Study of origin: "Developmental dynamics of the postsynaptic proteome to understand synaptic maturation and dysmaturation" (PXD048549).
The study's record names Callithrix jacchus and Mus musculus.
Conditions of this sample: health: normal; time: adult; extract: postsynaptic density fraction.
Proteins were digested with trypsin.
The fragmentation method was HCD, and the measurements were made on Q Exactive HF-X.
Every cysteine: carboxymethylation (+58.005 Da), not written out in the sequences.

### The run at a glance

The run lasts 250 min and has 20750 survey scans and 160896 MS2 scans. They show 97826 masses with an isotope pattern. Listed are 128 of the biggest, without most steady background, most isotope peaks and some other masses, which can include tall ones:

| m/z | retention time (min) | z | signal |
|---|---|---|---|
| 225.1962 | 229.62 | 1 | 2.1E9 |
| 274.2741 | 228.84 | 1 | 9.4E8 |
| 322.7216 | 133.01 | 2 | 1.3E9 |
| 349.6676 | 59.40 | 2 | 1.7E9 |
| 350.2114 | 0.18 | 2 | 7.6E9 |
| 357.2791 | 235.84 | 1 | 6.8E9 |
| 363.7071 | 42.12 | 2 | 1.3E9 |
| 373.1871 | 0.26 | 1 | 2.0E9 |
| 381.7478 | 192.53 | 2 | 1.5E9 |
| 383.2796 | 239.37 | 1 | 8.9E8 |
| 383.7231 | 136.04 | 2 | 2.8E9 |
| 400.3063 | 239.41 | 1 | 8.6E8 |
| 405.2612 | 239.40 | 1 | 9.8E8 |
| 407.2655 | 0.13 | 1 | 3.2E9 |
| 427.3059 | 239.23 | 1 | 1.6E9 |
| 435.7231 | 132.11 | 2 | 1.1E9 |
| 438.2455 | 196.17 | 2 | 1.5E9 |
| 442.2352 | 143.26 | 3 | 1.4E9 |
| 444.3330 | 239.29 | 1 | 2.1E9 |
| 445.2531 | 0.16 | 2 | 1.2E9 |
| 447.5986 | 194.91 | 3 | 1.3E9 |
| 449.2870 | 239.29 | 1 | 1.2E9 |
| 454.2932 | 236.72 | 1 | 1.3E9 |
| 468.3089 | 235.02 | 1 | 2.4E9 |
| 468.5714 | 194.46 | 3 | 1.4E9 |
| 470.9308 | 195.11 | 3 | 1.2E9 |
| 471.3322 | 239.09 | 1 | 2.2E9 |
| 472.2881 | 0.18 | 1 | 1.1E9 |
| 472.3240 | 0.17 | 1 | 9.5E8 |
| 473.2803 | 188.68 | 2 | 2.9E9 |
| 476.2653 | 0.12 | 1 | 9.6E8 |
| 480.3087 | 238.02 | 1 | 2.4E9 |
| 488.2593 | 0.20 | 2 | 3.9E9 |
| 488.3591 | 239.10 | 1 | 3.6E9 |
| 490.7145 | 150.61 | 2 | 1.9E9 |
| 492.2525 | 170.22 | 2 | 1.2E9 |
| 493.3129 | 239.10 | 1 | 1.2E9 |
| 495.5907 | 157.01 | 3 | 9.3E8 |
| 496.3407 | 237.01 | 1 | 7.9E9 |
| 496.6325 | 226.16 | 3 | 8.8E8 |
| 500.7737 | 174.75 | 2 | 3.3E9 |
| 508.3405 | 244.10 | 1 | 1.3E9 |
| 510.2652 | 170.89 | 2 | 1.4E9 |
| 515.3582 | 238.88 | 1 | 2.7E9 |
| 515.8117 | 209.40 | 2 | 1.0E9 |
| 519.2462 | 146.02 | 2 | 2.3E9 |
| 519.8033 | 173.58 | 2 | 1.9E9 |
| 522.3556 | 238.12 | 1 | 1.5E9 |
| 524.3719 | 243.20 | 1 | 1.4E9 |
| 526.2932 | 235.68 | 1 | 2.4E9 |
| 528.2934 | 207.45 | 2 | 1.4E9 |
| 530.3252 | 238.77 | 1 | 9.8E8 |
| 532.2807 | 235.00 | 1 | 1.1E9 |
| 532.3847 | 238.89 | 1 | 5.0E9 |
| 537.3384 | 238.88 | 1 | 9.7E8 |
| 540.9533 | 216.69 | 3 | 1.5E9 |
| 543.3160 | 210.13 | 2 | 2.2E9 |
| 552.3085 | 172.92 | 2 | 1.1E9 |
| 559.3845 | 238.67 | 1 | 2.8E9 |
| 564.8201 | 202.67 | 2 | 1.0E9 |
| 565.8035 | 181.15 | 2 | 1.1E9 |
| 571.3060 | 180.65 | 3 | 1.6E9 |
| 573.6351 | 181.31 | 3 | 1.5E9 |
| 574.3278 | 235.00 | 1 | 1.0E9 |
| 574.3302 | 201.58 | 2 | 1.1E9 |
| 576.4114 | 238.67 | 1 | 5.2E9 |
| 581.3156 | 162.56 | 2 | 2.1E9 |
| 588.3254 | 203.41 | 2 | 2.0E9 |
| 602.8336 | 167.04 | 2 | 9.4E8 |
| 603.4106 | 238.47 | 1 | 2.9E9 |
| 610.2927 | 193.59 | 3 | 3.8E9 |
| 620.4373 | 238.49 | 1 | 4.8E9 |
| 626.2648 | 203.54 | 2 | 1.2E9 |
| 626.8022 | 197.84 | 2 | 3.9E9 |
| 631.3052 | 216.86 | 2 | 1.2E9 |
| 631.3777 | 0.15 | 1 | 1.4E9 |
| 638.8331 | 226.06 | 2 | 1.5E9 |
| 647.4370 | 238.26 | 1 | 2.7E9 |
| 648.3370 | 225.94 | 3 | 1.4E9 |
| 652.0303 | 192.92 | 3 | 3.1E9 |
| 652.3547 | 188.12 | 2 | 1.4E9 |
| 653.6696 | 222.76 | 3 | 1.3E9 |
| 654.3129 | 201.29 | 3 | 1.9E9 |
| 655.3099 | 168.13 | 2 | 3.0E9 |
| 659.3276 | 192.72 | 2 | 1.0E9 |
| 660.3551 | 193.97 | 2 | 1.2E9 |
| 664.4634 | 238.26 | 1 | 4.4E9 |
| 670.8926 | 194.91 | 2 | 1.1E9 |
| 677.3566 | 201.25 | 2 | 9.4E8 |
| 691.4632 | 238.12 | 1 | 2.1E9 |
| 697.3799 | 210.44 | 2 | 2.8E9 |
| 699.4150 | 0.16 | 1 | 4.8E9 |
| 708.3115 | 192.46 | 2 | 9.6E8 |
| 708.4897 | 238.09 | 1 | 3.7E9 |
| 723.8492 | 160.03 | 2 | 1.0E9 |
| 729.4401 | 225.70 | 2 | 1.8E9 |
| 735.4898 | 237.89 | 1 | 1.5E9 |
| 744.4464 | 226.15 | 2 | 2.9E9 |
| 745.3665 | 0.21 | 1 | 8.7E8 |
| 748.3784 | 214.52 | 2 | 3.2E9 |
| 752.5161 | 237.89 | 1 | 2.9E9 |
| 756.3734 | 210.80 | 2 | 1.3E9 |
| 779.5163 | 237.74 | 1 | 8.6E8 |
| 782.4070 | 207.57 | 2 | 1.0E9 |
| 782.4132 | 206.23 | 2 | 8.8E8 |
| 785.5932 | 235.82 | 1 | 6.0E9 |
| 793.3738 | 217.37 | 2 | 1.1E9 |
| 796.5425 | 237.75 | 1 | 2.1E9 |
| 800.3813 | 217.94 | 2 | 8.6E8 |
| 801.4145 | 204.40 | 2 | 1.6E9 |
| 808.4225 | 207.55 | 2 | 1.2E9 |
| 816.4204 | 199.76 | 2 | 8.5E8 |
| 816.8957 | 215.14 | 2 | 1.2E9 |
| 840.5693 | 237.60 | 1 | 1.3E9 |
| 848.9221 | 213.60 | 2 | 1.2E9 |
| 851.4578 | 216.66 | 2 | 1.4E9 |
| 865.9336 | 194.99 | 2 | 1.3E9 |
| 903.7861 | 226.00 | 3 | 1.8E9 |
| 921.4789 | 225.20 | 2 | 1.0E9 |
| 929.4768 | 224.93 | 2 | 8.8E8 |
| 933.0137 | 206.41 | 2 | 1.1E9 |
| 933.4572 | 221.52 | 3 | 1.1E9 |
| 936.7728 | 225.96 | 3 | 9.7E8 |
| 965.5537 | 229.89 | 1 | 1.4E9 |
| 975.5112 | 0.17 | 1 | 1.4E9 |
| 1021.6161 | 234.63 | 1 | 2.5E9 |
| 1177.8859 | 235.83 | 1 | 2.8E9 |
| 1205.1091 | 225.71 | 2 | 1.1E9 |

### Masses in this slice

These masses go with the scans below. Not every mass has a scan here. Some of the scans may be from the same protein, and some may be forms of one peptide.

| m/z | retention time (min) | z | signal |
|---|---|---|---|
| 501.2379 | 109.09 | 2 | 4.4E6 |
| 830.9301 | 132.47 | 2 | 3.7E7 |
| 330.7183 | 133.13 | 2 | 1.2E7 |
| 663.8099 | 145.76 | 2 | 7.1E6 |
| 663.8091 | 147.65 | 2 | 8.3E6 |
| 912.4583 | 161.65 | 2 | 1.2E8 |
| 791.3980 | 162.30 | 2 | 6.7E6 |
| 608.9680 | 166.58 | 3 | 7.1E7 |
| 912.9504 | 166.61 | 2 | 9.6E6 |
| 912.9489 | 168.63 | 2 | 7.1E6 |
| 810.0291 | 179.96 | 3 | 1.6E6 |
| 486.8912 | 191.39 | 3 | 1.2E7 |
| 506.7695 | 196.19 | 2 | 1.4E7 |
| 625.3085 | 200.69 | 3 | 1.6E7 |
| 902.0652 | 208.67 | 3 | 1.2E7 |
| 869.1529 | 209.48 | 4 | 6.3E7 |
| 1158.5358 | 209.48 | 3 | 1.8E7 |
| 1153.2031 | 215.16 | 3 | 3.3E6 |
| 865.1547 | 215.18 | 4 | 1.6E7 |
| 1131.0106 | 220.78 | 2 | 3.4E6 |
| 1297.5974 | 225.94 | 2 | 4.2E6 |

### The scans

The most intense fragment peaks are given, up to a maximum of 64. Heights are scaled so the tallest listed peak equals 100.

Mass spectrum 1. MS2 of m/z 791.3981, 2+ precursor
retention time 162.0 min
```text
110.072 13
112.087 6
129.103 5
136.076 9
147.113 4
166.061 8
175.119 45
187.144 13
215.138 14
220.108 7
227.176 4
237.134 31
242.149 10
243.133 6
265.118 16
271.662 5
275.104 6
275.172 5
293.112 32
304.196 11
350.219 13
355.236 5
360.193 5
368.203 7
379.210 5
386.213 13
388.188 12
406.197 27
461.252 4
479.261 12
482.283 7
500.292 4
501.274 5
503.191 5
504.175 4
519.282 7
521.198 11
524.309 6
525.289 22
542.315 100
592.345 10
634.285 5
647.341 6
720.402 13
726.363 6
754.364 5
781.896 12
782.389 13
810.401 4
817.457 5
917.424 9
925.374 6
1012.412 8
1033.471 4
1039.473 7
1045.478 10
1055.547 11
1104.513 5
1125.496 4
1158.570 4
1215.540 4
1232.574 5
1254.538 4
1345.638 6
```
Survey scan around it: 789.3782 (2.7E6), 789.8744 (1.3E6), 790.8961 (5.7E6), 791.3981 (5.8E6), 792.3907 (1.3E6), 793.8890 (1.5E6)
Sequence: EYLLQYNDPNRR as its M+1 isotope
Assignment confidence: 90%
Could also be: none
From: NADH dehydrogenase [ubiquinone] 1 beta subcomplex subunit 4 (NDUFB4, A0A8I3W2K9)
Ions assigned:
```text
110.072 13 "?"
112.087 6 "immonium R-NH3"
129.103 5 "?"
136.076 9 "immonium Y"
147.113 4 "?"
166.061 8 "?"
175.119 45 "y1"
187.144 13 "?"
215.138 14 "?"
220.108 7 "?"
227.176 4 "int. LL"
237.134 31 "?"
242.149 10 "int. LQ"
243.133 6 "?"
265.118 16 "a2"
271.662 5 "?"
275.104 6 "b2-H2O"
275.172 5 "?"
293.112 32 "b2"
304.196 11 "?"
350.219 13 "?"
355.236 5 "int. LLQ"
360.193 5 "?"
368.203 7 "int. PNR"
379.210 5 "?"
386.213 13 "?"
388.188 12 "b3-H2O"
406.197 27 "b3"
461.252 4 "?"
479.261 12 "?"
482.283 7 "?"
500.292 4 "?"
501.274 5 "b4-H2O"
503.191 5 "?"
504.175 4 "?"
519.282 7 "b4"
521.198 11 "int. QYND"
524.309 6 "y4-H2O"
525.289 22 "y4-NH3"
542.315 100 "y4"
592.345 10 "?"
634.285 5 "?"
647.341 6 "b5"
720.402 13 "?"
726.363 6 "y11++"
754.364 5 "y6-NH3"
781.896 12 "precursor-H2O++"
782.389 13 "precursor-NH3++"
810.401 4 "b6"
817.457 5 "?"
917.424 9 "y7-NH3"
925.374 6 "?"
1012.412 8 "?"
1033.471 4 "?"
1039.473 7 "b8"
1045.478 10 "y8-NH3"
1055.547 11 "?"
1104.513 5 "?"
1125.496 4 "?"
1158.570 4 "y9-NH3"
1215.540 4 "?"
1232.574 5 "b10-H2O"
1254.538 4 "?"
1345.638 6 "?"
```

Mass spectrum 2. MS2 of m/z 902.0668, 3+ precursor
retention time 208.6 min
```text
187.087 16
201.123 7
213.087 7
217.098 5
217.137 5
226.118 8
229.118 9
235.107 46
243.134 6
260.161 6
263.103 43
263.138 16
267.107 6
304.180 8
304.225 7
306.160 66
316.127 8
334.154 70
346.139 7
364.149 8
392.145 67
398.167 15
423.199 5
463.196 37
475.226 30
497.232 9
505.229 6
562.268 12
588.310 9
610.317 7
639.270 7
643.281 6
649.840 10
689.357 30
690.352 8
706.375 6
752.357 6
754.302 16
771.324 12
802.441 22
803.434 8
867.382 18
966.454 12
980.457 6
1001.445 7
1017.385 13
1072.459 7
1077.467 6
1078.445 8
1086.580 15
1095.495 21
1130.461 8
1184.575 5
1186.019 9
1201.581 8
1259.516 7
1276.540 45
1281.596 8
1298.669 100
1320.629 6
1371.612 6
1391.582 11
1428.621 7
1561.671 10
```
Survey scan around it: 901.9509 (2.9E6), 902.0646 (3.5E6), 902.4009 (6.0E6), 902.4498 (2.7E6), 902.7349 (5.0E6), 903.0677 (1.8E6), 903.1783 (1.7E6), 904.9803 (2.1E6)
Sequence: FWEVISDEHGIDPTGSYHGDSDLQ
Assignment confidence: 90%
Could also be: none
From: Tubulin beta chain (TUBB2B, A0A8I3WLG8) (or a close relative)
Ions assigned:
```text
187.087 16 "?"
201.123 7 "?"
213.087 7 "?"
217.098 5 "?"
217.137 5 "?"
226.118 8 "?"
229.118 9 "?"
235.107 46 "?"
243.134 6 "y2-NH3"
260.161 6 "y2"
263.103 43 "?"
263.138 16 "?"
267.107 6 "?"
304.180 8 "?"
304.225 7 "?"
306.160 66 "a2"
316.127 8 "?"
334.154 70 "b2"
346.139 7 "?"
364.149 8 "?"
392.145 67 "?"
398.167 15 "?"
423.199 5 "int. HGID"
463.196 37 "b3"
475.226 30 "?"
497.232 9 "?"
505.229 6 "?"
562.268 12 "b4"
588.310 9 "?"
610.317 7 "?"
639.270 7 "?"
643.281 6 "int. PTGSYH"
649.840 10 "?"
689.357 30 "?"
690.352 8 "?"
706.375 6 "?"
752.357 6 "?"
754.302 16 "y7-NH3"
771.324 12 "y7"
802.441 22 "?"
803.434 8 "?"
867.382 18 "?"
966.454 12 "?"
980.457 6 "?"
1001.445 7 "?"
1017.385 13 "?"
1072.459 7 "?"
1077.467 6 "?"
1078.445 8 "y10"
1086.580 15 "?"
1095.495 21 "?"
1130.461 8 "?"
1184.575 5 "?"
1186.019 9 "y22++"
1201.581 8 "?"
1259.516 7 "y12-NH3"
1276.540 45 "y12"
1281.596 8 "?"
1298.669 100 "?"
1320.629 6 "?"
1371.612 6 "?"
1391.582 11 "y13"
1428.621 7 "b12"
1561.671 10 "y15"
```

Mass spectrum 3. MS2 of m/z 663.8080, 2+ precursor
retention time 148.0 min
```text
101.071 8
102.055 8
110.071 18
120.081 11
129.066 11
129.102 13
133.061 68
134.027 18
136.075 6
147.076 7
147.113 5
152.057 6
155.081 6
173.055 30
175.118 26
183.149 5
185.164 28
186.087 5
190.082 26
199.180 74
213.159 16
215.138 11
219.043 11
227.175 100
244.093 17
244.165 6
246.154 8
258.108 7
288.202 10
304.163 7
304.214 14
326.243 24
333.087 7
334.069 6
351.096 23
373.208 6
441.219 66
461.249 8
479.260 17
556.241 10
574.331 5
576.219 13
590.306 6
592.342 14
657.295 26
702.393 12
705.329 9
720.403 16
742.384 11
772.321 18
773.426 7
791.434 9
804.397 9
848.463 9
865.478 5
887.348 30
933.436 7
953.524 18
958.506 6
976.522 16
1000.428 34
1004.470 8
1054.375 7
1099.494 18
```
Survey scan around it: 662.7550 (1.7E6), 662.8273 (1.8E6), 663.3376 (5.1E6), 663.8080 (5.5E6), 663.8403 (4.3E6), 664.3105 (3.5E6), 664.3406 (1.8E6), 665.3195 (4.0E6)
Sequence: EIVHIQAGQCGN
Assignment confidence: 50%
Could also be: EIVHLQAGQCGN (50%)
From: Tubulin beta chain (TUBB2B, A0A8I3WLG8) (or a close relative)
Ions assigned, taking the likeliest candidate:
```text
101.071 8 "immonium Q"
102.055 8 "a1"
110.071 18 "immonium H"
120.081 11 "?"
129.066 11 "?"
129.102 13 "?"
133.061 68 "y1"
134.027 18 "?"
136.075 6 "?"
147.076 7 "?"
147.113 5 "?"
152.057 6 "?"
155.081 6 "?"
173.055 30 "y2-NH3"
175.118 26 "?"
183.149 5 "?"
185.164 28 "?"
186.087 5 "?"
190.082 26 "y2"
199.180 74 "?"
213.159 16 "?"
215.138 11 "a2"
219.043 11 "?"
227.175 100 "?"
244.093 17 "?"
244.165 6 "?"
246.154 8 "?"
258.108 7 "?"
288.202 10 "?"
304.163 7 "?"
304.214 14 "?"
326.243 24 "?"
333.087 7 "y3-H2O"
334.069 6 "y3-NH3"
351.096 23 "y3"
373.208 6 "?"
441.219 66 "?"
461.249 8 "b4-H2O"
479.260 17 "b4"
556.241 10 "?"
574.331 5 "b5-H2O"
576.219 13 "?"
590.306 6 "?"
592.342 14 "b5"
657.295 26 "?"
702.393 12 "b6-H2O"
705.329 9 "?"
720.403 16 "b6"
742.384 11 "?"
772.321 18 "?"
773.426 7 "b7-H2O"
791.434 9 "b7"
804.397 9 "?"
848.463 9 "b8"
865.478 5 "?"
887.348 30 "?"
933.436 7 "?"
953.524 18 "?"
958.506 6 "b9-H2O"
976.522 16 "b9"
1000.428 34 "?"
1004.470 8 "?"
1054.375 7 "?"
1099.494 18 "?"
```

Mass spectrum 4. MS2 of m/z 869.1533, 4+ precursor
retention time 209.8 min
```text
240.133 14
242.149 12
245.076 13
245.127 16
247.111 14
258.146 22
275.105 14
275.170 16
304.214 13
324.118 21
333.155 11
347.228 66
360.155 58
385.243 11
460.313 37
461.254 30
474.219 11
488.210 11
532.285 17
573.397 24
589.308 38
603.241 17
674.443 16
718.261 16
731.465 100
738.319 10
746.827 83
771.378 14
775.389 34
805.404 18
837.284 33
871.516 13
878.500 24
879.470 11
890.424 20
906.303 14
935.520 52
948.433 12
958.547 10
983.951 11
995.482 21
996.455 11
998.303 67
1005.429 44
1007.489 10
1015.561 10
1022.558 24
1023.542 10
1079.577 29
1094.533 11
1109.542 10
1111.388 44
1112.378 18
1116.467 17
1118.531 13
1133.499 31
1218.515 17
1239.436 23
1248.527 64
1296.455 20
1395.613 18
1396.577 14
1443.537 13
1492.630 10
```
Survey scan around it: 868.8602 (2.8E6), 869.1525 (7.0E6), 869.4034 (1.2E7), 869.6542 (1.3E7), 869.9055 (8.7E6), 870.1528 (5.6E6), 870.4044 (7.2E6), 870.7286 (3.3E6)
Sequence: KESESCDCLQGFQLTHSLGGGTGSGM(+15.99)GTLLISK
Assignment confidence: 99%
Could also be: none
From: Tubulin beta chain (TUBB2B, A0A8I3WLG8) (or a close relative)
Ions assigned:
```text
240.133 14 "b2-H2O"
242.149 12 "int. LQ"
245.076 13 "?"
245.127 16 "?"
247.111 14 "int. CL-CO"
258.146 22 "b2"
275.105 14 "int. CL"
275.170 16 "?"
304.214 13 "?"
324.118 21 "?"
333.155 11 "int. QGF"
347.228 66 "y3"
360.155 58 "?"
385.243 11 "int. GTLL"
460.313 37 "y4"
461.254 30 "?"
474.219 11 "b4"
488.210 11 "?"
532.285 17 "?"
573.397 24 "y5"
589.308 38 "?"
603.241 17 "?"
674.443 16 "y6"
718.261 16 "?"
731.465 100 "y7"
738.319 10 "?"
746.827 83 "?"
771.378 14 "?"
775.389 34 "?"
805.404 18 "?"
837.284 33 "b7"
871.516 13 "?"
878.500 24 "y8"
879.470 11 "?"
890.424 20 "?"
906.303 14 "?"
935.520 52 "y9"
948.433 12 "?"
958.547 10 "?"
983.951 11 "?"
995.482 21 "?"
996.455 11 "?"
998.303 67 "b8"
1005.429 44 "?"
1007.489 10 "?"
1015.561 10 "?"
1022.558 24 "y10"
1023.542 10 "?"
1079.577 29 "y11"
1094.533 11 "?"
1109.542 10 "?"
1111.388 44 "b9"
1112.378 18 "?"
1116.467 17 "?"
1118.531 13 "?"
1133.499 31 "?"
1218.515 17 "?"
1239.436 23 "b10"
1248.527 64 "?"
1296.455 20 "b11"
1395.613 18 "?"
1396.577 14 "?"
1443.537 13 "b12"
1492.630 10 "?"
```

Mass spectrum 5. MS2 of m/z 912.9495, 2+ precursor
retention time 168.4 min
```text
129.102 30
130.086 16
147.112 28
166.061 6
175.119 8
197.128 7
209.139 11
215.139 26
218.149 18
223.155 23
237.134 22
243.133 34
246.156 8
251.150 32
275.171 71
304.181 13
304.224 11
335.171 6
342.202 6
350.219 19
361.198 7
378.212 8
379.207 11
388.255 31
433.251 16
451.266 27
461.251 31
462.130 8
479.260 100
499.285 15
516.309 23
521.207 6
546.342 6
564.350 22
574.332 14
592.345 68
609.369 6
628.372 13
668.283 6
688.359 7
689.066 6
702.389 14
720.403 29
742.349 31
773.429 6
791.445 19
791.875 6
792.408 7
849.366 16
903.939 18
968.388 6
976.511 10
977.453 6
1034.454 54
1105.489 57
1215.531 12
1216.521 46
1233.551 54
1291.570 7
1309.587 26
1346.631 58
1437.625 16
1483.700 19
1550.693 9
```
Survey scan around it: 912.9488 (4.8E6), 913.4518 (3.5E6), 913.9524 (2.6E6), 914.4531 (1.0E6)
Sequence: EIVHIQAGQCGN(+0.98)QIGAK
Assignment confidence: 50%
Could also be: EIVHLQAGQCGN(+0.98)QIGAK (50%)
From: Tubulin beta chain (TUBB2B, A0A8I3WLG8) (or a close relative)
Ions assigned, taking the likeliest candidate:
```text
129.102 30 "y1-H2O"
130.086 16 "y1-NH3"
147.112 28 "y1"
166.061 6 "?"
175.119 8 "?"
197.128 7 "?"
209.139 11 "int. VH-CO"
215.139 26 "a2"
218.149 18 "y2"
223.155 23 "int. HI-CO"
237.134 22 "int. VH"
243.133 34 "b2"
246.156 8 "?"
251.150 32 "int. HI"
275.171 71 "y3"
304.181 13 "?"
304.224 11 "?"
335.171 6 "?"
342.202 6 "b3"
350.219 19 "int. IVH"
361.198 7 "?"
378.212 8 "?"
379.207 11 "int. HIQ"
388.255 31 "y4"
433.251 16 "?"
451.266 27 "a4"
461.251 31 "b4-H2O"
462.130 8 "int. QCGN(+0.98)"
479.260 100 "b4"
499.285 15 "y5-NH3"
516.309 23 "y5"
521.207 6 "?"
546.342 6 "?"
564.350 22 "a5"
574.332 14 "b5-H2O"
592.345 68 "b5"
609.369 6 "?"
628.372 13 "?"
668.283 6 "?"
688.359 7 "y7"
689.066 6 "?"
702.389 14 "b6-H2O"
720.403 29 "b6"
742.349 31 "y14++"
773.429 6 "b7-H2O"
791.445 19 "b7"
791.875 6 "y15++"
792.408 7 "?"
849.366 16 "y8"
903.939 18 "precursor-H2O++"
968.388 6 "?"
976.511 10 "b9"
977.453 6 "?"
1034.454 54 "y10"
1105.489 57 "y11"
1215.531 12 "?"
1216.521 46 "y12-NH3"
1233.551 54 "y12"
1291.570 7 "b12-H2O"
1309.587 26 "b12"
1346.631 58 "y13"
1437.625 16 "b13"
1483.700 19 "y14"
1550.693 9 "?"
```

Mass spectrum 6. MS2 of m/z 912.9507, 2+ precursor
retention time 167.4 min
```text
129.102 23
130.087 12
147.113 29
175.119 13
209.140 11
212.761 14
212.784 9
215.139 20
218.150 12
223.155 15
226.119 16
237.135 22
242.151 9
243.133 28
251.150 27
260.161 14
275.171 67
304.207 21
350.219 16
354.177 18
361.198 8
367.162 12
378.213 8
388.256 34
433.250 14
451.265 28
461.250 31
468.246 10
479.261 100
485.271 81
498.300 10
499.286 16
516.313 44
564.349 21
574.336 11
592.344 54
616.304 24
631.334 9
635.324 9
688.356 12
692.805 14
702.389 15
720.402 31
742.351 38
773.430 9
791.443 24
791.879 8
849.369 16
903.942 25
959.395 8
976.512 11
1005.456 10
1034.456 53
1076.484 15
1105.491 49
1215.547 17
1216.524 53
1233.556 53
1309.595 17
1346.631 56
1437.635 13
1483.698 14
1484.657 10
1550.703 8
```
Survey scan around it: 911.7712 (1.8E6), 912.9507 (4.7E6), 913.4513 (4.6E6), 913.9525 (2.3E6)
Sequence: EIVHIQAGQCGN(+0.98)QIGAK
Assignment confidence: 50%
Could also be: EIVHLQAGQCGN(+0.98)QIGAK (50%)
From: Tubulin beta chain (TUBB2B, A0A8I3WLG8) (or a close relative)
Ions assigned, taking the likeliest candidate:
```text
129.102 23 "y1-H2O"
130.087 12 "y1-NH3"
147.113 29 "y1"
175.119 13 "?"
209.140 11 "int. VH-CO"
212.761 14 "?"
212.784 9 "?"
215.139 20 "a2"
218.150 12 "y2"
223.155 15 "int. HI-CO"
226.119 16 "?"
237.135 22 "int. VH"
242.151 9 "int. IQ"
243.133 28 "b2"
251.150 27 "int. HI"
260.161 14 "?"
275.171 67 "y3"
304.207 21 "?"
350.219 16 "int. IVH"
354.177 18 "?"
361.198 8 "?"
367.162 12 "?"
378.213 8 "?"
388.256 34 "y4"
433.250 14 "?"
451.265 28 "a4"
461.250 31 "b4-H2O"
468.246 10 "?"
479.261 100 "b4"
485.271 81 "?"
498.300 10 "?"
499.286 16 "y5-NH3"
516.313 44 "y5"
564.349 21 "a5"
574.336 11 "b5-H2O"
592.344 54 "b5"
616.304 24 "?"
631.334 9 "y6"
635.324 9 "?"
688.356 12 "y7"
692.805 14 "?"
702.389 15 "b6-H2O"
720.402 31 "b6"
742.351 38 "y14++"
773.430 9 "b7-H2O"
791.443 24 "b7"
791.879 8 "y15++"
849.369 16 "y8"
903.942 25 "precursor-H2O++"
959.395 8 "?"
976.512 11 "b9"
1005.456 10 "?"
1034.456 53 "y10"
1076.484 15 "?"
1105.491 49 "y11"
1215.547 17 "?"
1216.524 53 "y12-NH3"
1233.556 53 "y12"
1309.595 17 "b12"
1346.631 56 "y13"
1437.635 13 "b13"
1483.698 14 "y14"
1484.657 10 "?"
1550.703 8 "b14"
```

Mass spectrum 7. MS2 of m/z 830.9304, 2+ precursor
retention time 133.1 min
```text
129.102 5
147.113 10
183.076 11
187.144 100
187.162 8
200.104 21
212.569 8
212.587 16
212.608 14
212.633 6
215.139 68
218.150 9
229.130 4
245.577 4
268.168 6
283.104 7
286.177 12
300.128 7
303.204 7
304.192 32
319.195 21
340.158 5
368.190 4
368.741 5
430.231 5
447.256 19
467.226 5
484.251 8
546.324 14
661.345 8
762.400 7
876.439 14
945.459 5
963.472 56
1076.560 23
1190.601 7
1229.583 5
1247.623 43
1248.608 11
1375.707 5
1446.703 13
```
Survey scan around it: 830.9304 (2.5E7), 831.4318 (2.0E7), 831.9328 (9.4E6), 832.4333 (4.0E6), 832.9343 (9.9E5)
Sequence: TIAQGNLSNTDVQTAK
Assignment confidence: 99%
Could also be: none
From: Cytochrome b-c1 complex subunit 2, mitochondrial (LOC100389097, F7ALK9)
Ions assigned:
```text
129.102 5 "y1-H2O"
147.113 10 "y1"
183.076 11 "?"
187.144 100 "a2"
187.162 8 "?"
200.104 21 "int. AQ"
212.569 8 "?"
212.587 16 "?"
212.608 14 "?"
212.633 6 "?"
215.139 68 "b2"
218.150 9 "y2"
229.130 4 "?"
245.577 4 "?"
268.168 6 "b3-H2O"
283.104 7 "?"
286.177 12 "b3"
300.128 7 "int. QGN"
303.204 7 "?"
304.192 32 "?"
319.195 21 "y3"
340.158 5 "?"
368.190 4 "?"
368.741 5 "?"
430.231 5 "y4-NH3"
447.256 19 "y4"
467.226 5 "?"
484.251 8 "?"
546.324 14 "y5"
661.345 8 "y6"
762.400 7 "y7"
876.439 14 "y8"
945.459 5 "y9-H2O"
963.472 56 "y9"
1076.560 23 "y10"
1190.601 7 "y11"
1229.583 5 "?"
1247.623 43 "y12"
1248.608 11 "?"
1375.707 5 "?"
1446.703 13 "y14"
```

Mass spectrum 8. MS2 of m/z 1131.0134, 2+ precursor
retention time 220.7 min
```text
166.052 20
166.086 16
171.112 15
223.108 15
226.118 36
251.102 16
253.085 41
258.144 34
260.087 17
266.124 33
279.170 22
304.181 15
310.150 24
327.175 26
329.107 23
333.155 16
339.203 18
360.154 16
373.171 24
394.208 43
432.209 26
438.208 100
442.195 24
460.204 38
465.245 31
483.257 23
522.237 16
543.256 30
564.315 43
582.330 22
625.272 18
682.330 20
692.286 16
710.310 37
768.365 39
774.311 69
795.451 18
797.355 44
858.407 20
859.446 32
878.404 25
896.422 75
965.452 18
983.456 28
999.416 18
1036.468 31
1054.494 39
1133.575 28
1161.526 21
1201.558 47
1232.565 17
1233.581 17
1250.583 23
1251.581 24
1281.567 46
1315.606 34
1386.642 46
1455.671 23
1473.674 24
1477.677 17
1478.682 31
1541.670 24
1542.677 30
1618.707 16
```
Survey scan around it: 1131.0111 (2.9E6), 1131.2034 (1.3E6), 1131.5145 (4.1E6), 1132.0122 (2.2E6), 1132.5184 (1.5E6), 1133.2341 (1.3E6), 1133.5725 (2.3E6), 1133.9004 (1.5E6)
Sequence: ATHQPFDVSAFNASYSDSGLF
Assignment confidence: 99%
Could also be: none
From: Cytochrome b-c1 complex subunit 2, mitochondrial (LOC100389097, F7ALK9)
Ions assigned:
```text
166.052 20 "?"
166.086 16 "y1"
171.112 15 "?"
223.108 15 "?"
226.118 36 "?"
251.102 16 "?"
253.085 41 "?"
258.144 34 "int. VSA"
260.087 17 "int. DSG"
266.124 33 "?"
279.170 22 "y2"
304.181 15 "?"
310.150 24 "b3"
327.175 26 "?"
329.107 23 "?"
333.155 16 "int. AFN"
339.203 18 "?"
360.154 16 "int. PFD"
373.171 24 "int. DVSA"
394.208 43 "?"
432.209 26 "?"
438.208 100 "b4"
442.195 24 "?"
460.204 38 "?"
465.245 31 "?"
483.257 23 "?"
522.237 16 "?"
543.256 30 "?"
564.315 43 "?"
582.330 22 "?"
625.272 18 "?"
682.330 20 "b6"
692.286 16 "?"
710.310 37 "?"
768.365 39 "?"
774.311 69 "?"
795.451 18 "?"
797.355 44 "b7"
858.407 20 "?"
859.446 32 "?"
878.404 25 "?"
896.422 75 "b8"
965.452 18 "b9-H2O"
983.456 28 "b9"
999.416 18 "?"
1036.468 31 "?"
1054.494 39 "b10"
1133.575 28 "?"
1161.526 21 "?"
1201.558 47 "b11"
1232.565 17 "?"
1233.581 17 "?"
1250.583 23 "?"
1251.581 24 "?"
1281.567 46 "?"
1315.606 34 "b12"
1386.642 46 "b13"
1455.671 23 "b14-H2O"
1473.674 24 "b14"
1477.677 17 "?"
1478.682 31 "?"
1541.670 24 "?"
1542.677 30 "?"
1618.707 16 "?"
```

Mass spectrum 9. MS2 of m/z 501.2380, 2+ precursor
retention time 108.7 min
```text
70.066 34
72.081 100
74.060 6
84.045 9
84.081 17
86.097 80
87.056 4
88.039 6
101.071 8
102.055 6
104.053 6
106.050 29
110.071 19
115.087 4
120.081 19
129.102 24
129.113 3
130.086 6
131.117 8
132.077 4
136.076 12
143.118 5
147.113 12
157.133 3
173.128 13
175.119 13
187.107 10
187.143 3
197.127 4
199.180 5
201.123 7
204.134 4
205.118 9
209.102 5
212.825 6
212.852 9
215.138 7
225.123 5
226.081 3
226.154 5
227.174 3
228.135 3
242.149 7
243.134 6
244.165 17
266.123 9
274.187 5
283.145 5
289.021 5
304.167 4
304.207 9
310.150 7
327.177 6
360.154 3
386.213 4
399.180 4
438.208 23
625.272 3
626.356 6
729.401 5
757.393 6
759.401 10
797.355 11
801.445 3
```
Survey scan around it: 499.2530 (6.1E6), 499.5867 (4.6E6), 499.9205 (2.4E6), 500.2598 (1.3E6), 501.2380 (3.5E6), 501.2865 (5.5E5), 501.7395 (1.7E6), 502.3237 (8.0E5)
Against scan 8, the neutral mass is about 1259.55 Da lighter. The peaks in common include that scan's b3, b4 and b7.
Sequence: ATHQPFDVS
Assignment confidence: 95%
Could also be: none
From: Cytochrome b-c1 complex subunit 2, mitochondrial (LOC100389097, F7ALK9)
Ions assigned:
```text
70.066 34 "immonium P"
72.081 100 "immonium V"
74.060 6 "immonium T"
84.045 9 "immonium Q-NH3"
84.081 17 "?"
86.097 80 "?"
87.056 4 "?"
88.039 6 "y1-H2O"
101.071 8 "immonium Q"
102.055 6 "?"
104.053 6 "?"
106.050 29 "y1"
110.071 19 "immonium H"
115.087 4 "?"
120.081 19 "immonium F"
129.102 24 "?"
129.113 3 "?"
130.086 6 "?"
131.117 8 "?"
132.077 4 "?"
136.076 12 "?"
143.118 5 "?"
147.113 12 "?"
157.133 3 "?"
173.128 13 "?"
175.119 13 "?"
187.107 10 "y2-H2O"
187.143 3 "?"
197.127 4 "?"
199.180 5 "?"
201.123 7 "?"
204.134 4 "?"
205.118 9 "y2"
209.102 5 "?"
212.825 6 "?"
212.852 9 "?"
215.138 7 "?"
225.123 5 "?"
226.081 3 "?"
226.154 5 "?"
227.174 3 "?"
228.135 3 "?"
242.149 7 "?"
243.134 6 "?"
244.165 17 "?"
266.123 9 "?"
274.187 5 "?"
283.145 5 "?"
289.021 5 "?"
304.167 4 "?"
304.207 9 "?"
310.150 7 "b3"
327.177 6 "?"
360.154 3 "int. PFD"
386.213 4 "?"
399.180 4 "b7++"
438.208 23 "b4"
625.272 3 "?"
626.356 6 "?"
729.401 5 "?"
757.393 6 "?"
759.401 10 "?"
797.355 11 "b7"
801.445 3 "?"
```

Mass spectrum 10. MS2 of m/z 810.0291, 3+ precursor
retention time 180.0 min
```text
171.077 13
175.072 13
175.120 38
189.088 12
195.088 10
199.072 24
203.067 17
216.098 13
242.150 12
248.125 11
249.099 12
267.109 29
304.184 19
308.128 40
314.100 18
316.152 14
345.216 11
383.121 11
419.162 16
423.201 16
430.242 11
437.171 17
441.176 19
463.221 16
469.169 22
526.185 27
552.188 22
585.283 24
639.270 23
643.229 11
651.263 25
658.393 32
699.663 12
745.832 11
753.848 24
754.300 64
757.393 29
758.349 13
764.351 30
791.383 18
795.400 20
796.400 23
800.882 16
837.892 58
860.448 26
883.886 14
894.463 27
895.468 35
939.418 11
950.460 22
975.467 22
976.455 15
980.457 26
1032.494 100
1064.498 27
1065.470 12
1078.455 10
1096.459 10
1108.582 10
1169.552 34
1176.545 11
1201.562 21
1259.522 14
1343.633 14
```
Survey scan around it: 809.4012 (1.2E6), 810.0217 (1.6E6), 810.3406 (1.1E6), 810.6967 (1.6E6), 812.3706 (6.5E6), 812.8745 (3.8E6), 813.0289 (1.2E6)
Sequence: SDEHGIDPTGSYHGDSDLQLER
Assignment confidence: 99%
Could also be: none
From: Tubulin beta chain (TUBB2B, A0A8I3WLG8) (or a close relative)
Ions assigned:
```text
171.077 13 "?"
175.072 13 "a2"
175.120 38 "y1"
189.088 12 "?"
195.088 10 "int. HG"
199.072 24 "?"
203.067 17 "b2"
216.098 13 "?"
242.150 12 "int. LQ"
248.125 11 "?"
249.099 12 "int. EH-H2O"
267.109 29 "int. EH"
304.184 19 "?"
308.128 40 "?"
314.100 18 "b3-H2O"
316.152 14 "int. SDL"
345.216 11 "?"
383.121 11 "?"
419.162 16 "?"
423.201 16 "int. HGID"
430.242 11 "?"
437.171 17 "?"
441.176 19 "a4"
463.221 16 "?"
469.169 22 "b4"
526.185 27 "b5"
552.188 22 "?"
585.283 24 "y10++"
639.270 23 "b6"
643.229 11 "?"
651.263 25 "?"
658.393 32 "y5"
699.663 12 "y19+++"
745.832 11 "?"
753.848 24 "?"
754.300 64 "b7"
757.393 29 "?"
758.349 13 "?"
764.351 30 "?"
791.383 18 "?"
795.400 20 "?"
796.400 23 "?"
800.882 16 "?"
837.892 58 "y15++"
860.448 26 "y7"
883.886 14 "?"
894.463 27 "?"
895.468 35 "?"
939.418 11 "?"
950.460 22 "?"
975.467 22 "y8"
976.455 15 "?"
980.457 26 "y18++"
1032.494 100 "y9"
1064.498 27 "?"
1065.470 12 "?"
1078.455 10 "b11-H2O"
1096.459 10 "b11"
1108.582 10 "?"
1169.552 34 "y10"
1176.545 11 "?"
1201.562 21 "?"
1259.522 14 "b12"
1343.633 14 "?"
```

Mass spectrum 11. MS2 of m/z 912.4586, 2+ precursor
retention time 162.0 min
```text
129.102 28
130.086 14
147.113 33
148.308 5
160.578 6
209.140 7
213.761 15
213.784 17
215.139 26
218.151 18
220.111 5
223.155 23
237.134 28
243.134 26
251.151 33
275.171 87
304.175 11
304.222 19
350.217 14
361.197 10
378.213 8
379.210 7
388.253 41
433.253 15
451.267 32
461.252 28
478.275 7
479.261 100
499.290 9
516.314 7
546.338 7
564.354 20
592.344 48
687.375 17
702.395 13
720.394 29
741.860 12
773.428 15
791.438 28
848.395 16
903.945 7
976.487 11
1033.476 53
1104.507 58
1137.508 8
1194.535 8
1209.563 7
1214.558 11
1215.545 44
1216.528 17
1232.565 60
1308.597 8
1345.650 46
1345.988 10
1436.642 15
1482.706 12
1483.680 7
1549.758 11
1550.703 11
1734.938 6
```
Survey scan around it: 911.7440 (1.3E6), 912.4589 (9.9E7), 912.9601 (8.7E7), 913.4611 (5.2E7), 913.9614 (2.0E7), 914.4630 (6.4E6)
Sequence: EIVHIQAGQCGNQIGAK
Assignment confidence: 50%
Could also be: EIVHLQAGQCGNQIGAK (50%)
From: Tubulin beta chain (TUBB2B, A0A8I3WLG8) (or a close relative)
Ions assigned, taking the likeliest candidate:
```text
129.102 28 "y1-H2O"
130.086 14 "y1-NH3"
147.113 33 "y1"
148.308 5 "?"
160.578 6 "?"
209.140 7 "int. VH-CO"
213.761 15 "?"
213.784 17 "?"
215.139 26 "a2"
218.151 18 "y2"
220.111 5 "?"
223.155 23 "int. HI-CO"
237.134 28 "int. VH"
243.134 26 "b2"
251.151 33 "int. HI"
275.171 87 "y3"
304.175 11 "?"
304.222 19 "?"
350.217 14 "int. IVH"
361.197 10 "?"
378.213 8 "?"
379.210 7 "int. HIQ"
388.253 41 "y4"
433.253 15 "?"
451.267 32 "a4"
461.252 28 "b4-H2O"
478.275 7 "int. VHIQ"
479.261 100 "b4"
499.290 9 "y5-NH3"
516.314 7 "y5"
546.338 7 "?"
564.354 20 "a5"
592.344 48 "b5"
687.375 17 "y7"
702.395 13 "b6-H2O"
720.394 29 "b6"
741.860 12 "y14++"
773.428 15 "b7-H2O"
791.438 28 "b7"
848.395 16 "y8"
903.945 7 "precursor-NH3++"
976.487 11 "?"
1033.476 53 "y10"
1104.507 58 "y11"
1137.508 8 "?"
1194.535 8 "?"
1209.563 7 "?"
1214.558 11 "?"
1215.545 44 "y12-NH3"
1216.528 17 "?"
1232.565 60 "y12"
1308.597 8 "b12"
1345.650 46 "y13"
1345.988 10 "?"
1436.642 15 "b13"
1482.706 12 "y14"
1483.680 7 "?"
1549.758 11 "b14"
1550.703 11 "?"
1734.938 6 "?"
```

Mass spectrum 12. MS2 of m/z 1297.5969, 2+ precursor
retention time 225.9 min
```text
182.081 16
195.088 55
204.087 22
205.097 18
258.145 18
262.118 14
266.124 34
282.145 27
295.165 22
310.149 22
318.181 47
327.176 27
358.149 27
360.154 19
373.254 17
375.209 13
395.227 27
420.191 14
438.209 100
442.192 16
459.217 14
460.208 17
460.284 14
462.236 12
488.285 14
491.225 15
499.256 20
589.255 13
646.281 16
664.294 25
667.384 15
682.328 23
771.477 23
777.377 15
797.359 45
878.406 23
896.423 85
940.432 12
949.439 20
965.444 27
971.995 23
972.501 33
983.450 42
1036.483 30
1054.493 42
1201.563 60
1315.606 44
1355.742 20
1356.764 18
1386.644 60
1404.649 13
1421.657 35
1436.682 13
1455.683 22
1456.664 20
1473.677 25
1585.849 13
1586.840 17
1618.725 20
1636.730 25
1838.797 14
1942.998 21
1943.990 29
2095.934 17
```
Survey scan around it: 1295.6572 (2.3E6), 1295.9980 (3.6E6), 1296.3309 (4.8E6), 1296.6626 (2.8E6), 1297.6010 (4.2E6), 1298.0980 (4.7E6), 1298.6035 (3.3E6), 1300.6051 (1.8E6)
Compared with scan 8, the neutral mass is about 333.17 Da heavier. Shared peaks include scan 8's b7, b8, b9, b10, b11, b12, b13 and b14. Moved by the same mass: that scan's y1 to 499.26 (y4 here).
Sequence: ATHQPFDVSAFNASYSDSGLFGIY
Assignment confidence: 99%
Could also be: none
From: Cytochrome b-c1 complex subunit 2, mitochondrial (LOC100389097, F7ALK9)
Ions assigned:
```text
182.081 16 "y1"
195.088 55 "?"
204.087 22 "?"
205.097 18 "int. FG"
258.145 18 "int. VSA"
262.118 14 "int. FN"
266.124 34 "int. HQ"
282.145 27 "?"
295.165 22 "y2"
310.149 22 "b3"
318.181 47 "int. GLF"
327.176 27 "?"
358.149 27 "?"
360.154 19 "int. PFD"
373.254 17 "?"
375.209 13 "?"
395.227 27 "?"
420.191 14 "int. SAFN"
438.209 100 "b4"
442.192 16 "?"
459.217 14 "?"
460.208 17 "?"
460.284 14 "?"
462.236 12 "?"
488.285 14 "?"
491.225 15 "?"
499.256 20 "y4"
589.255 13 "?"
646.281 16 "?"
664.294 25 "?"
667.384 15 "?"
682.328 23 "b6"
771.477 23 "?"
777.377 15 "?"
797.359 45 "b7"
878.406 23 "b8-H2O"
896.423 85 "b8"
940.432 12 "y9-H2O"
949.439 20 "?"
965.444 27 "b9-H2O"
971.995 23 "?"
972.501 33 "?"
983.450 42 "b9"
1036.483 30 "b10-H2O"
1054.493 42 "b10"
1201.563 60 "b11"
1315.606 44 "b12"
1355.742 20 "?"
1356.764 18 "?"
1386.644 60 "b13"
1404.649 13 "?"
1421.657 35 "?"
1436.682 13 "?"
1455.683 22 "?"
1456.664 20 "b14-NH3"
1473.677 25 "b14"
1585.849 13 "?"
1586.840 17 "?"
1618.725 20 "b15-H2O"
1636.730 25 "b15"
1838.797 14 "b17"
1942.998 21 "?"
1943.990 29 "?"
2095.934 17 "b20"
```

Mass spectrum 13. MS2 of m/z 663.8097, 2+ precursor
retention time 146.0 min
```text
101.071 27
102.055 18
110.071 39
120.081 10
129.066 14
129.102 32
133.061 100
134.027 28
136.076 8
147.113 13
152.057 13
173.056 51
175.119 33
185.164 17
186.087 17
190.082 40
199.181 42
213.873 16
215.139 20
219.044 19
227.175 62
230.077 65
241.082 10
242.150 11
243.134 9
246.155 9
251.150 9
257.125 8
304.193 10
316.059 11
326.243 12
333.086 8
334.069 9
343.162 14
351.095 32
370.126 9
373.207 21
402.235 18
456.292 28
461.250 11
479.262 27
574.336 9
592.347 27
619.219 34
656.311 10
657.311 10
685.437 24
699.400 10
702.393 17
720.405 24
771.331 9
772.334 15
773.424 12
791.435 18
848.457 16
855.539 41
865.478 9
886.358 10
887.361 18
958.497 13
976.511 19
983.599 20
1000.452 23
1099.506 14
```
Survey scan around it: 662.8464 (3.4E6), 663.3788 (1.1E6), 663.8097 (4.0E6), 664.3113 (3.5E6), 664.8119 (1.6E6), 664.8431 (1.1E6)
Sequence: EIVHIQAGQCGN
Assignment confidence: 50%
Could also be: EIVHLQAGQCGN (50%)
From: Tubulin beta chain (TUBB2B, A0A8I3WLG8) (or a close relative)
Ions assigned, taking the likeliest candidate:
```text
101.071 27 "immonium Q"
102.055 18 "a1"
110.071 39 "immonium H"
120.081 10 "?"
129.066 14 "?"
129.102 32 "?"
133.061 100 "y1"
134.027 28 "?"
136.076 8 "?"
147.113 13 "?"
152.057 13 "?"
173.056 51 "y2-NH3"
175.119 33 "?"
185.164 17 "?"
186.087 17 "?"
190.082 40 "y2"
199.181 42 "?"
213.873 16 "?"
215.139 20 "a2"
219.044 19 "?"
227.175 62 "?"
230.077 65 "?"
241.082 10 "?"
242.150 11 "?"
243.134 9 "b2"
246.155 9 "?"
251.150 9 "?"
257.125 8 "int. QAG"
304.193 10 "?"
316.059 11 "?"
326.243 12 "?"
333.086 8 "y3-H2O"
334.069 9 "y3-NH3"
343.162 14 "?"
351.095 32 "y3"
370.126 9 "?"
373.207 21 "?"
402.235 18 "?"
456.292 28 "?"
461.250 11 "b4-H2O"
479.262 27 "b4"
574.336 9 "b5-H2O"
592.347 27 "b5"
619.219 34 "?"
656.311 10 "?"
657.311 10 "?"
685.437 24 "?"
699.400 10 "?"
702.393 17 "b6-H2O"
720.405 24 "b6"
771.331 9 "?"
772.334 15 "?"
773.424 12 "b7-H2O"
791.435 18 "b7"
848.457 16 "b8"
855.539 41 "?"
865.478 9 "?"
886.358 10 "?"
887.361 18 "?"
958.497 13 "b9-H2O"
976.511 19 "b9"
983.599 20 "?"
1000.452 23 "?"
1099.506 14 "?"
```

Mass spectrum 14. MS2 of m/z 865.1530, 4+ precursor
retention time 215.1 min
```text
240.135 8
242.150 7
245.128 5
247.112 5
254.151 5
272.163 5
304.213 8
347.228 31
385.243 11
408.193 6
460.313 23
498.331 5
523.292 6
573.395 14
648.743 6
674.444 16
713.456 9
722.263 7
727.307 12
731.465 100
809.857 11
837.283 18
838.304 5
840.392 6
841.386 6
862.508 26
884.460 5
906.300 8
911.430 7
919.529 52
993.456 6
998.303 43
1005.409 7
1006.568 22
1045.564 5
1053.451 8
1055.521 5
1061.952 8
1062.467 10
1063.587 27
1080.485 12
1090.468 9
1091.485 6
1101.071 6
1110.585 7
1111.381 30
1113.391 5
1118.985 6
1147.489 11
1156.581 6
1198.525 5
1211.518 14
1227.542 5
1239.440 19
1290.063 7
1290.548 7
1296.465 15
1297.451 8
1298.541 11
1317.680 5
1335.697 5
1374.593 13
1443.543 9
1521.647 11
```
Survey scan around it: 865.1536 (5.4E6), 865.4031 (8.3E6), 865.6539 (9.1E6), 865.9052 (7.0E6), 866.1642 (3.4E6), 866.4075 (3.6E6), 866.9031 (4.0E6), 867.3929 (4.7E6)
Compared with scan 4, the neutral mass is about 16.00 Da lighter. Recurring here: scan 4's b10, b11, b12, y3, y4, y5, y6 and y7. Moved by the same mass: that scan's y8 to 862.51, y9 to 919.53, y10 to 1006.57, y11 to 1063.59.
Sequence: KESESCDCLQGFQLTHSLGGGTGSGMGTLLISK
Assignment confidence: 99%
Could also be: none
From: Tubulin beta chain (TUBB2B, A0A8I3WLG8) (or a close relative)
Ions assigned:
```text
240.135 8 "b2-H2O"
242.150 7 "int. LQ"
245.128 5 "?"
247.112 5 "?"
254.151 5 "int. GTL-H2O"
272.163 5 "int. GTL"
304.213 8 "?"
347.228 31 "y3"
385.243 11 "int. GTLL"
408.193 6 "?"
460.313 23 "y4"
498.331 5 "?"
523.292 6 "y11-H2O++"
573.395 14 "y5"
648.743 6 "b11++"
674.444 16 "y6"
713.456 9 "y7-H2O"
722.263 7 "b6"
727.307 12 "b19+++"
731.465 100 "y7"
809.857 11 "?"
837.283 18 "b7"
838.304 5 "?"
840.392 6 "?"
841.386 6 "?"
862.508 26 "y8"
884.460 5 "?"
906.300 8 "?"
911.430 7 "?"
919.529 52 "y9"
993.456 6 "?"
998.303 43 "b8"
1005.409 7 "b17++"
1006.568 22 "y10"
1045.564 5 "y11-H2O"
1053.451 8 "b18-NH3++"
1055.521 5 "?"
1061.952 8 "b18++"
1062.467 10 "?"
1063.587 27 "y11"
1080.485 12 "?"
1090.468 9 "b19++"
1091.485 6 "?"
1101.071 6 "y23-H2O++"
1110.585 7 "?"
1111.381 30 "b9"
1113.391 5 "?"
1118.985 6 "b20++"
1147.489 11 "b21++"
1156.581 6 "?"
1198.525 5 "?"
1211.518 14 "?"
1227.542 5 "?"
1239.440 19 "b10"
1290.063 7 "?"
1290.548 7 "?"
1296.465 15 "b11"
1297.451 8 "?"
1298.541 11 "b25++"
1317.680 5 "y15-H2O"
1335.697 5 "y15"
1374.593 13 "?"
1443.543 9 "b12"
1521.647 11 "?"
```

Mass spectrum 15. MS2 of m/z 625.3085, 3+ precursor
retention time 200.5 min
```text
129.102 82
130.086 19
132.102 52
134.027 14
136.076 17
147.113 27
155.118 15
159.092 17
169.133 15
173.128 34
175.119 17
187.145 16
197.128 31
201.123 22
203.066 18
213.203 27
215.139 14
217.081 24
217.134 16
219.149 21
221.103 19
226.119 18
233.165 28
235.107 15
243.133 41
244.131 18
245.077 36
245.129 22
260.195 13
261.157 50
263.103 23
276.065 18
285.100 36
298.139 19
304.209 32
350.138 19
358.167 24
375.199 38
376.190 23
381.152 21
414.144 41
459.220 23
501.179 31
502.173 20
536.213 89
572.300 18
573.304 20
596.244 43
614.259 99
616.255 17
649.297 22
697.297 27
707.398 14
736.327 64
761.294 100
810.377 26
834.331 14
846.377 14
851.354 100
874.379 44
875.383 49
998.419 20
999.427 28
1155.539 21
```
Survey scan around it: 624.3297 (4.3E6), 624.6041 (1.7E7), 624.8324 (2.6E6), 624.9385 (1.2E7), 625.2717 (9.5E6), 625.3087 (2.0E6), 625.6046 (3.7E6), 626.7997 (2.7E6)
Sequence: KSMAASGNLGHTPFVDEL
Assignment confidence: 60%
Could also be: none
From: Cytochrome b-c1 complex subunit 2, mitochondrial (LOC100389097, F7ALK9), if the peptide is right
Ions assigned:
```text
129.102 82 "?"
130.086 19 "?"
132.102 52 "y1"
134.027 14 "?"
136.076 17 "?"
147.113 27 "?"
155.118 15 "?"
159.092 17 "?"
169.133 15 "?"
173.128 34 "?"
175.119 17 "?"
187.145 16 "?"
197.128 31 "?"
201.123 22 "?"
203.066 18 "?"
213.203 27 "?"
215.139 14 "?"
217.081 24 "?"
217.134 16 "?"
219.149 21 "?"
221.103 19 "?"
226.119 18 "?"
233.165 28 "?"
235.107 15 "?"
243.133 41 "y2-H2O"
244.131 18 "?"
245.077 36 "?"
245.129 22 "b5++"
260.195 13 "?"
261.157 50 "?"
263.103 23 "?"
276.065 18 "?"
285.100 36 "?"
298.139 19 "?"
304.209 32 "?"
350.138 19 "?"
358.167 24 "y3-H2O"
375.199 38 "?"
376.190 23 "?"
381.152 21 "?"
414.144 41 "?"
459.220 23 "b10++"
501.179 31 "?"
502.173 20 "?"
536.213 89 "?"
572.300 18 "?"
573.304 20 "?"
596.244 43 "?"
614.259 99 "?"
616.255 17 "?"
649.297 22 "?"
697.297 27 "?"
707.398 14 "?"
736.327 64 "?"
761.294 100 "?"
810.377 26 "?"
834.331 14 "?"
846.377 14 "?"
851.354 100 "?"
874.379 44 "?"
875.383 49 "?"
998.419 20 "?"
999.427 28 "?"
1155.539 21 "b12"
```
Likely interfering peptide: M(+15.99)HESLM(+15.99)LFDSICNNK/3 at m/z 624.60, with y1 147.11, y2 261.16, b2 285.10, y3 375.20, b3 414.14, b4 501.18, y4 536.21, b5 614.26, y5 649.30, y6 736.33, b6 761.29, y7 851.35, b7 874.38, y8 998.42

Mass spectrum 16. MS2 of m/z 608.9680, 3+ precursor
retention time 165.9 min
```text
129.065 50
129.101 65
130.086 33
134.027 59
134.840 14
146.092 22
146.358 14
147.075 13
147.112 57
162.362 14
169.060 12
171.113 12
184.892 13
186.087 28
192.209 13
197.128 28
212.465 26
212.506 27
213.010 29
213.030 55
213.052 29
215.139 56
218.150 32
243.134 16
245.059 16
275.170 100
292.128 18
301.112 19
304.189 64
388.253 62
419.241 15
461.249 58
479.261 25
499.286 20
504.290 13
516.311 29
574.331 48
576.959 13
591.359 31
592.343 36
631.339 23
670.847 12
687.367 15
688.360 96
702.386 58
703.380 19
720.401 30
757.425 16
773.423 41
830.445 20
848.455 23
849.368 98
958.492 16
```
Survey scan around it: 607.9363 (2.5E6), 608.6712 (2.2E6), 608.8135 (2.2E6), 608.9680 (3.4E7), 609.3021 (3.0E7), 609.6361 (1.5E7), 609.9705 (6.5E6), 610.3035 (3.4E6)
Sequence: EIVHIQAGQCGN(+0.98)QIGAK
Assignment confidence: 50%
Could also be: EIVHLQAGQCGN(+0.98)QIGAK (50%)
From: Tubulin beta chain (TUBB2B, A0A8I3WLG8) (or a close relative)
Ions assigned, taking the likeliest candidate:
```text
129.065 50 "int. AG"
129.101 65 "y1-H2O"
130.086 33 "y1-NH3"
134.027 59 "?"
134.840 14 "?"
146.092 22 "?"
146.358 14 "?"
147.075 13 "?"
147.112 57 "y1"
162.362 14 "?"
169.060 12 "?"
171.113 12 "int. IG"
184.892 13 "?"
186.087 28 "int. GQ"
192.209 13 "?"
197.128 28 "?"
212.465 26 "?"
212.506 27 "?"
213.010 29 "?"
213.030 55 "?"
213.052 29 "?"
215.139 56 "a2"
218.150 32 "y2"
243.134 16 "b2"
245.059 16 "?"
275.170 100 "y3"
292.128 18 "?"
301.112 19 "int. GN(+0.98)Q"
304.189 64 "?"
388.253 62 "y4"
419.241 15 "?"
461.249 58 "b4-H2O"
479.261 25 "b4"
499.286 20 "y5-NH3"
504.290 13 "?"
516.311 29 "y5"
574.331 48 "b5-H2O"
576.959 13 "?"
591.359 31 "?"
592.343 36 "b5"
631.339 23 "y6"
670.847 12 "?"
687.367 15 "?"
688.360 96 "y7"
702.386 58 "b6-H2O"
703.380 19 "b6-NH3"
720.401 30 "b6"
757.425 16 "?"
773.423 41 "b7-H2O"
830.445 20 "b8-H2O"
848.455 23 "b8"
849.368 98 "y8"
958.492 16 "?"
```

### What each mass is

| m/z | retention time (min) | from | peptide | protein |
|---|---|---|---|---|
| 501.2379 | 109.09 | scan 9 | ATHQPFDVS | Cytochrome b-c1 complex subunit 2, mitochondrial (F7ALK9) |
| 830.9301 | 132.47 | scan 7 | TIAQGNLSNTDVQTAK | Cytochrome b-c1 complex subunit 2, mitochondrial (F7ALK9) |
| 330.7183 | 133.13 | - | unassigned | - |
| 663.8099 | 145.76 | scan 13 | EIVHIQAGQCGN (I or L uncertain) | TUBB2B (or a close relative) |
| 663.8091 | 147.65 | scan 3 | EIVHIQAGQCGN (I or L uncertain) | TUBB2B (or a close relative) |
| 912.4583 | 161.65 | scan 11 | EIVHIQAGQCGNQIGAK (I or L uncertain) | TUBB2B (or a close relative) |
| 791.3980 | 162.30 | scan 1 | EYLLQYNDPNRR as its M+1 isotope | NDUFB4 |
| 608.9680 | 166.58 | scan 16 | EIVHIQAGQCGN(+0.98)QIGAK (I or L uncertain) | TUBB2B (or a close relative) |
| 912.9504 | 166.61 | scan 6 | EIVHIQAGQCGN(+0.98)QIGAK (I or L uncertain) | TUBB2B (or a close relative) |
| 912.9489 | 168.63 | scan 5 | EIVHIQAGQCGN(+0.98)QIGAK (I or L uncertain) | TUBB2B (or a close relative) |
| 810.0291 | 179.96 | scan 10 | SDEHGIDPTGSYHGDSDLQLER | TUBB2B (or a close relative) |
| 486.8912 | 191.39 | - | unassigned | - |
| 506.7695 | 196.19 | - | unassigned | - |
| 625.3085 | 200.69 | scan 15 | KSMAASGNLGHTPFVDEL (uncertain) | Cytochrome b-c1 complex subunit 2, mitochondrial (F7ALK9), if the peptide is right |
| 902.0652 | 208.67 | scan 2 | FWEVISDEHGIDPTGSYHGDSDLQ | TUBB2B (or a close relative) |
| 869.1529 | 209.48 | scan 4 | KESESCDCLQGFQLTHSLGGGTGSGM(+15.99)GTLLISK | TUBB2B (or a close relative) |
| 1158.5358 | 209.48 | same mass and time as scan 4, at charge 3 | KESESCDCLQGFQLTHSLGGGTGSGM(+15.99)GTLLISK | TUBB2B (or a close relative) |
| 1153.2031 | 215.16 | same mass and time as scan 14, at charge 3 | KESESCDCLQGFQLTHSLGGGTGSGMGTLLISK | TUBB2B (or a close relative) |
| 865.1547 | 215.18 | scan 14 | KESESCDCLQGFQLTHSLGGGTGSGMGTLLISK | TUBB2B (or a close relative) |
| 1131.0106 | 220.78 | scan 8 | ATHQPFDVSAFNASYSDSGLF | Cytochrome b-c1 complex subunit 2, mitochondrial (F7ALK9) |
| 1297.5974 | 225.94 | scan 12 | ATHQPFDVSAFNASYSDSGLFGIY | Cytochrome b-c1 complex subunit 2, mitochondrial (F7ALK9) |

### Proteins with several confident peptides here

- Scans 2, 3, 4, 5, 6, 10, 11, 13, 14 and 16: 5 peptides of Tubulin beta chain (TUBB2B, A0A8I3WLG8). These scans cover residues 3-46 and 122-154 of its 499 residues. Each could also come from a close relative.
- Scans 7, 8, 9 and 12: 4 peptides of Cytochrome b-c1 complex subunit 2, mitochondrial (LOC100389097, F7ALK9). These scans cover residues 316-339 and 360-375 of its 453 residues. Scan 15 may belong here too.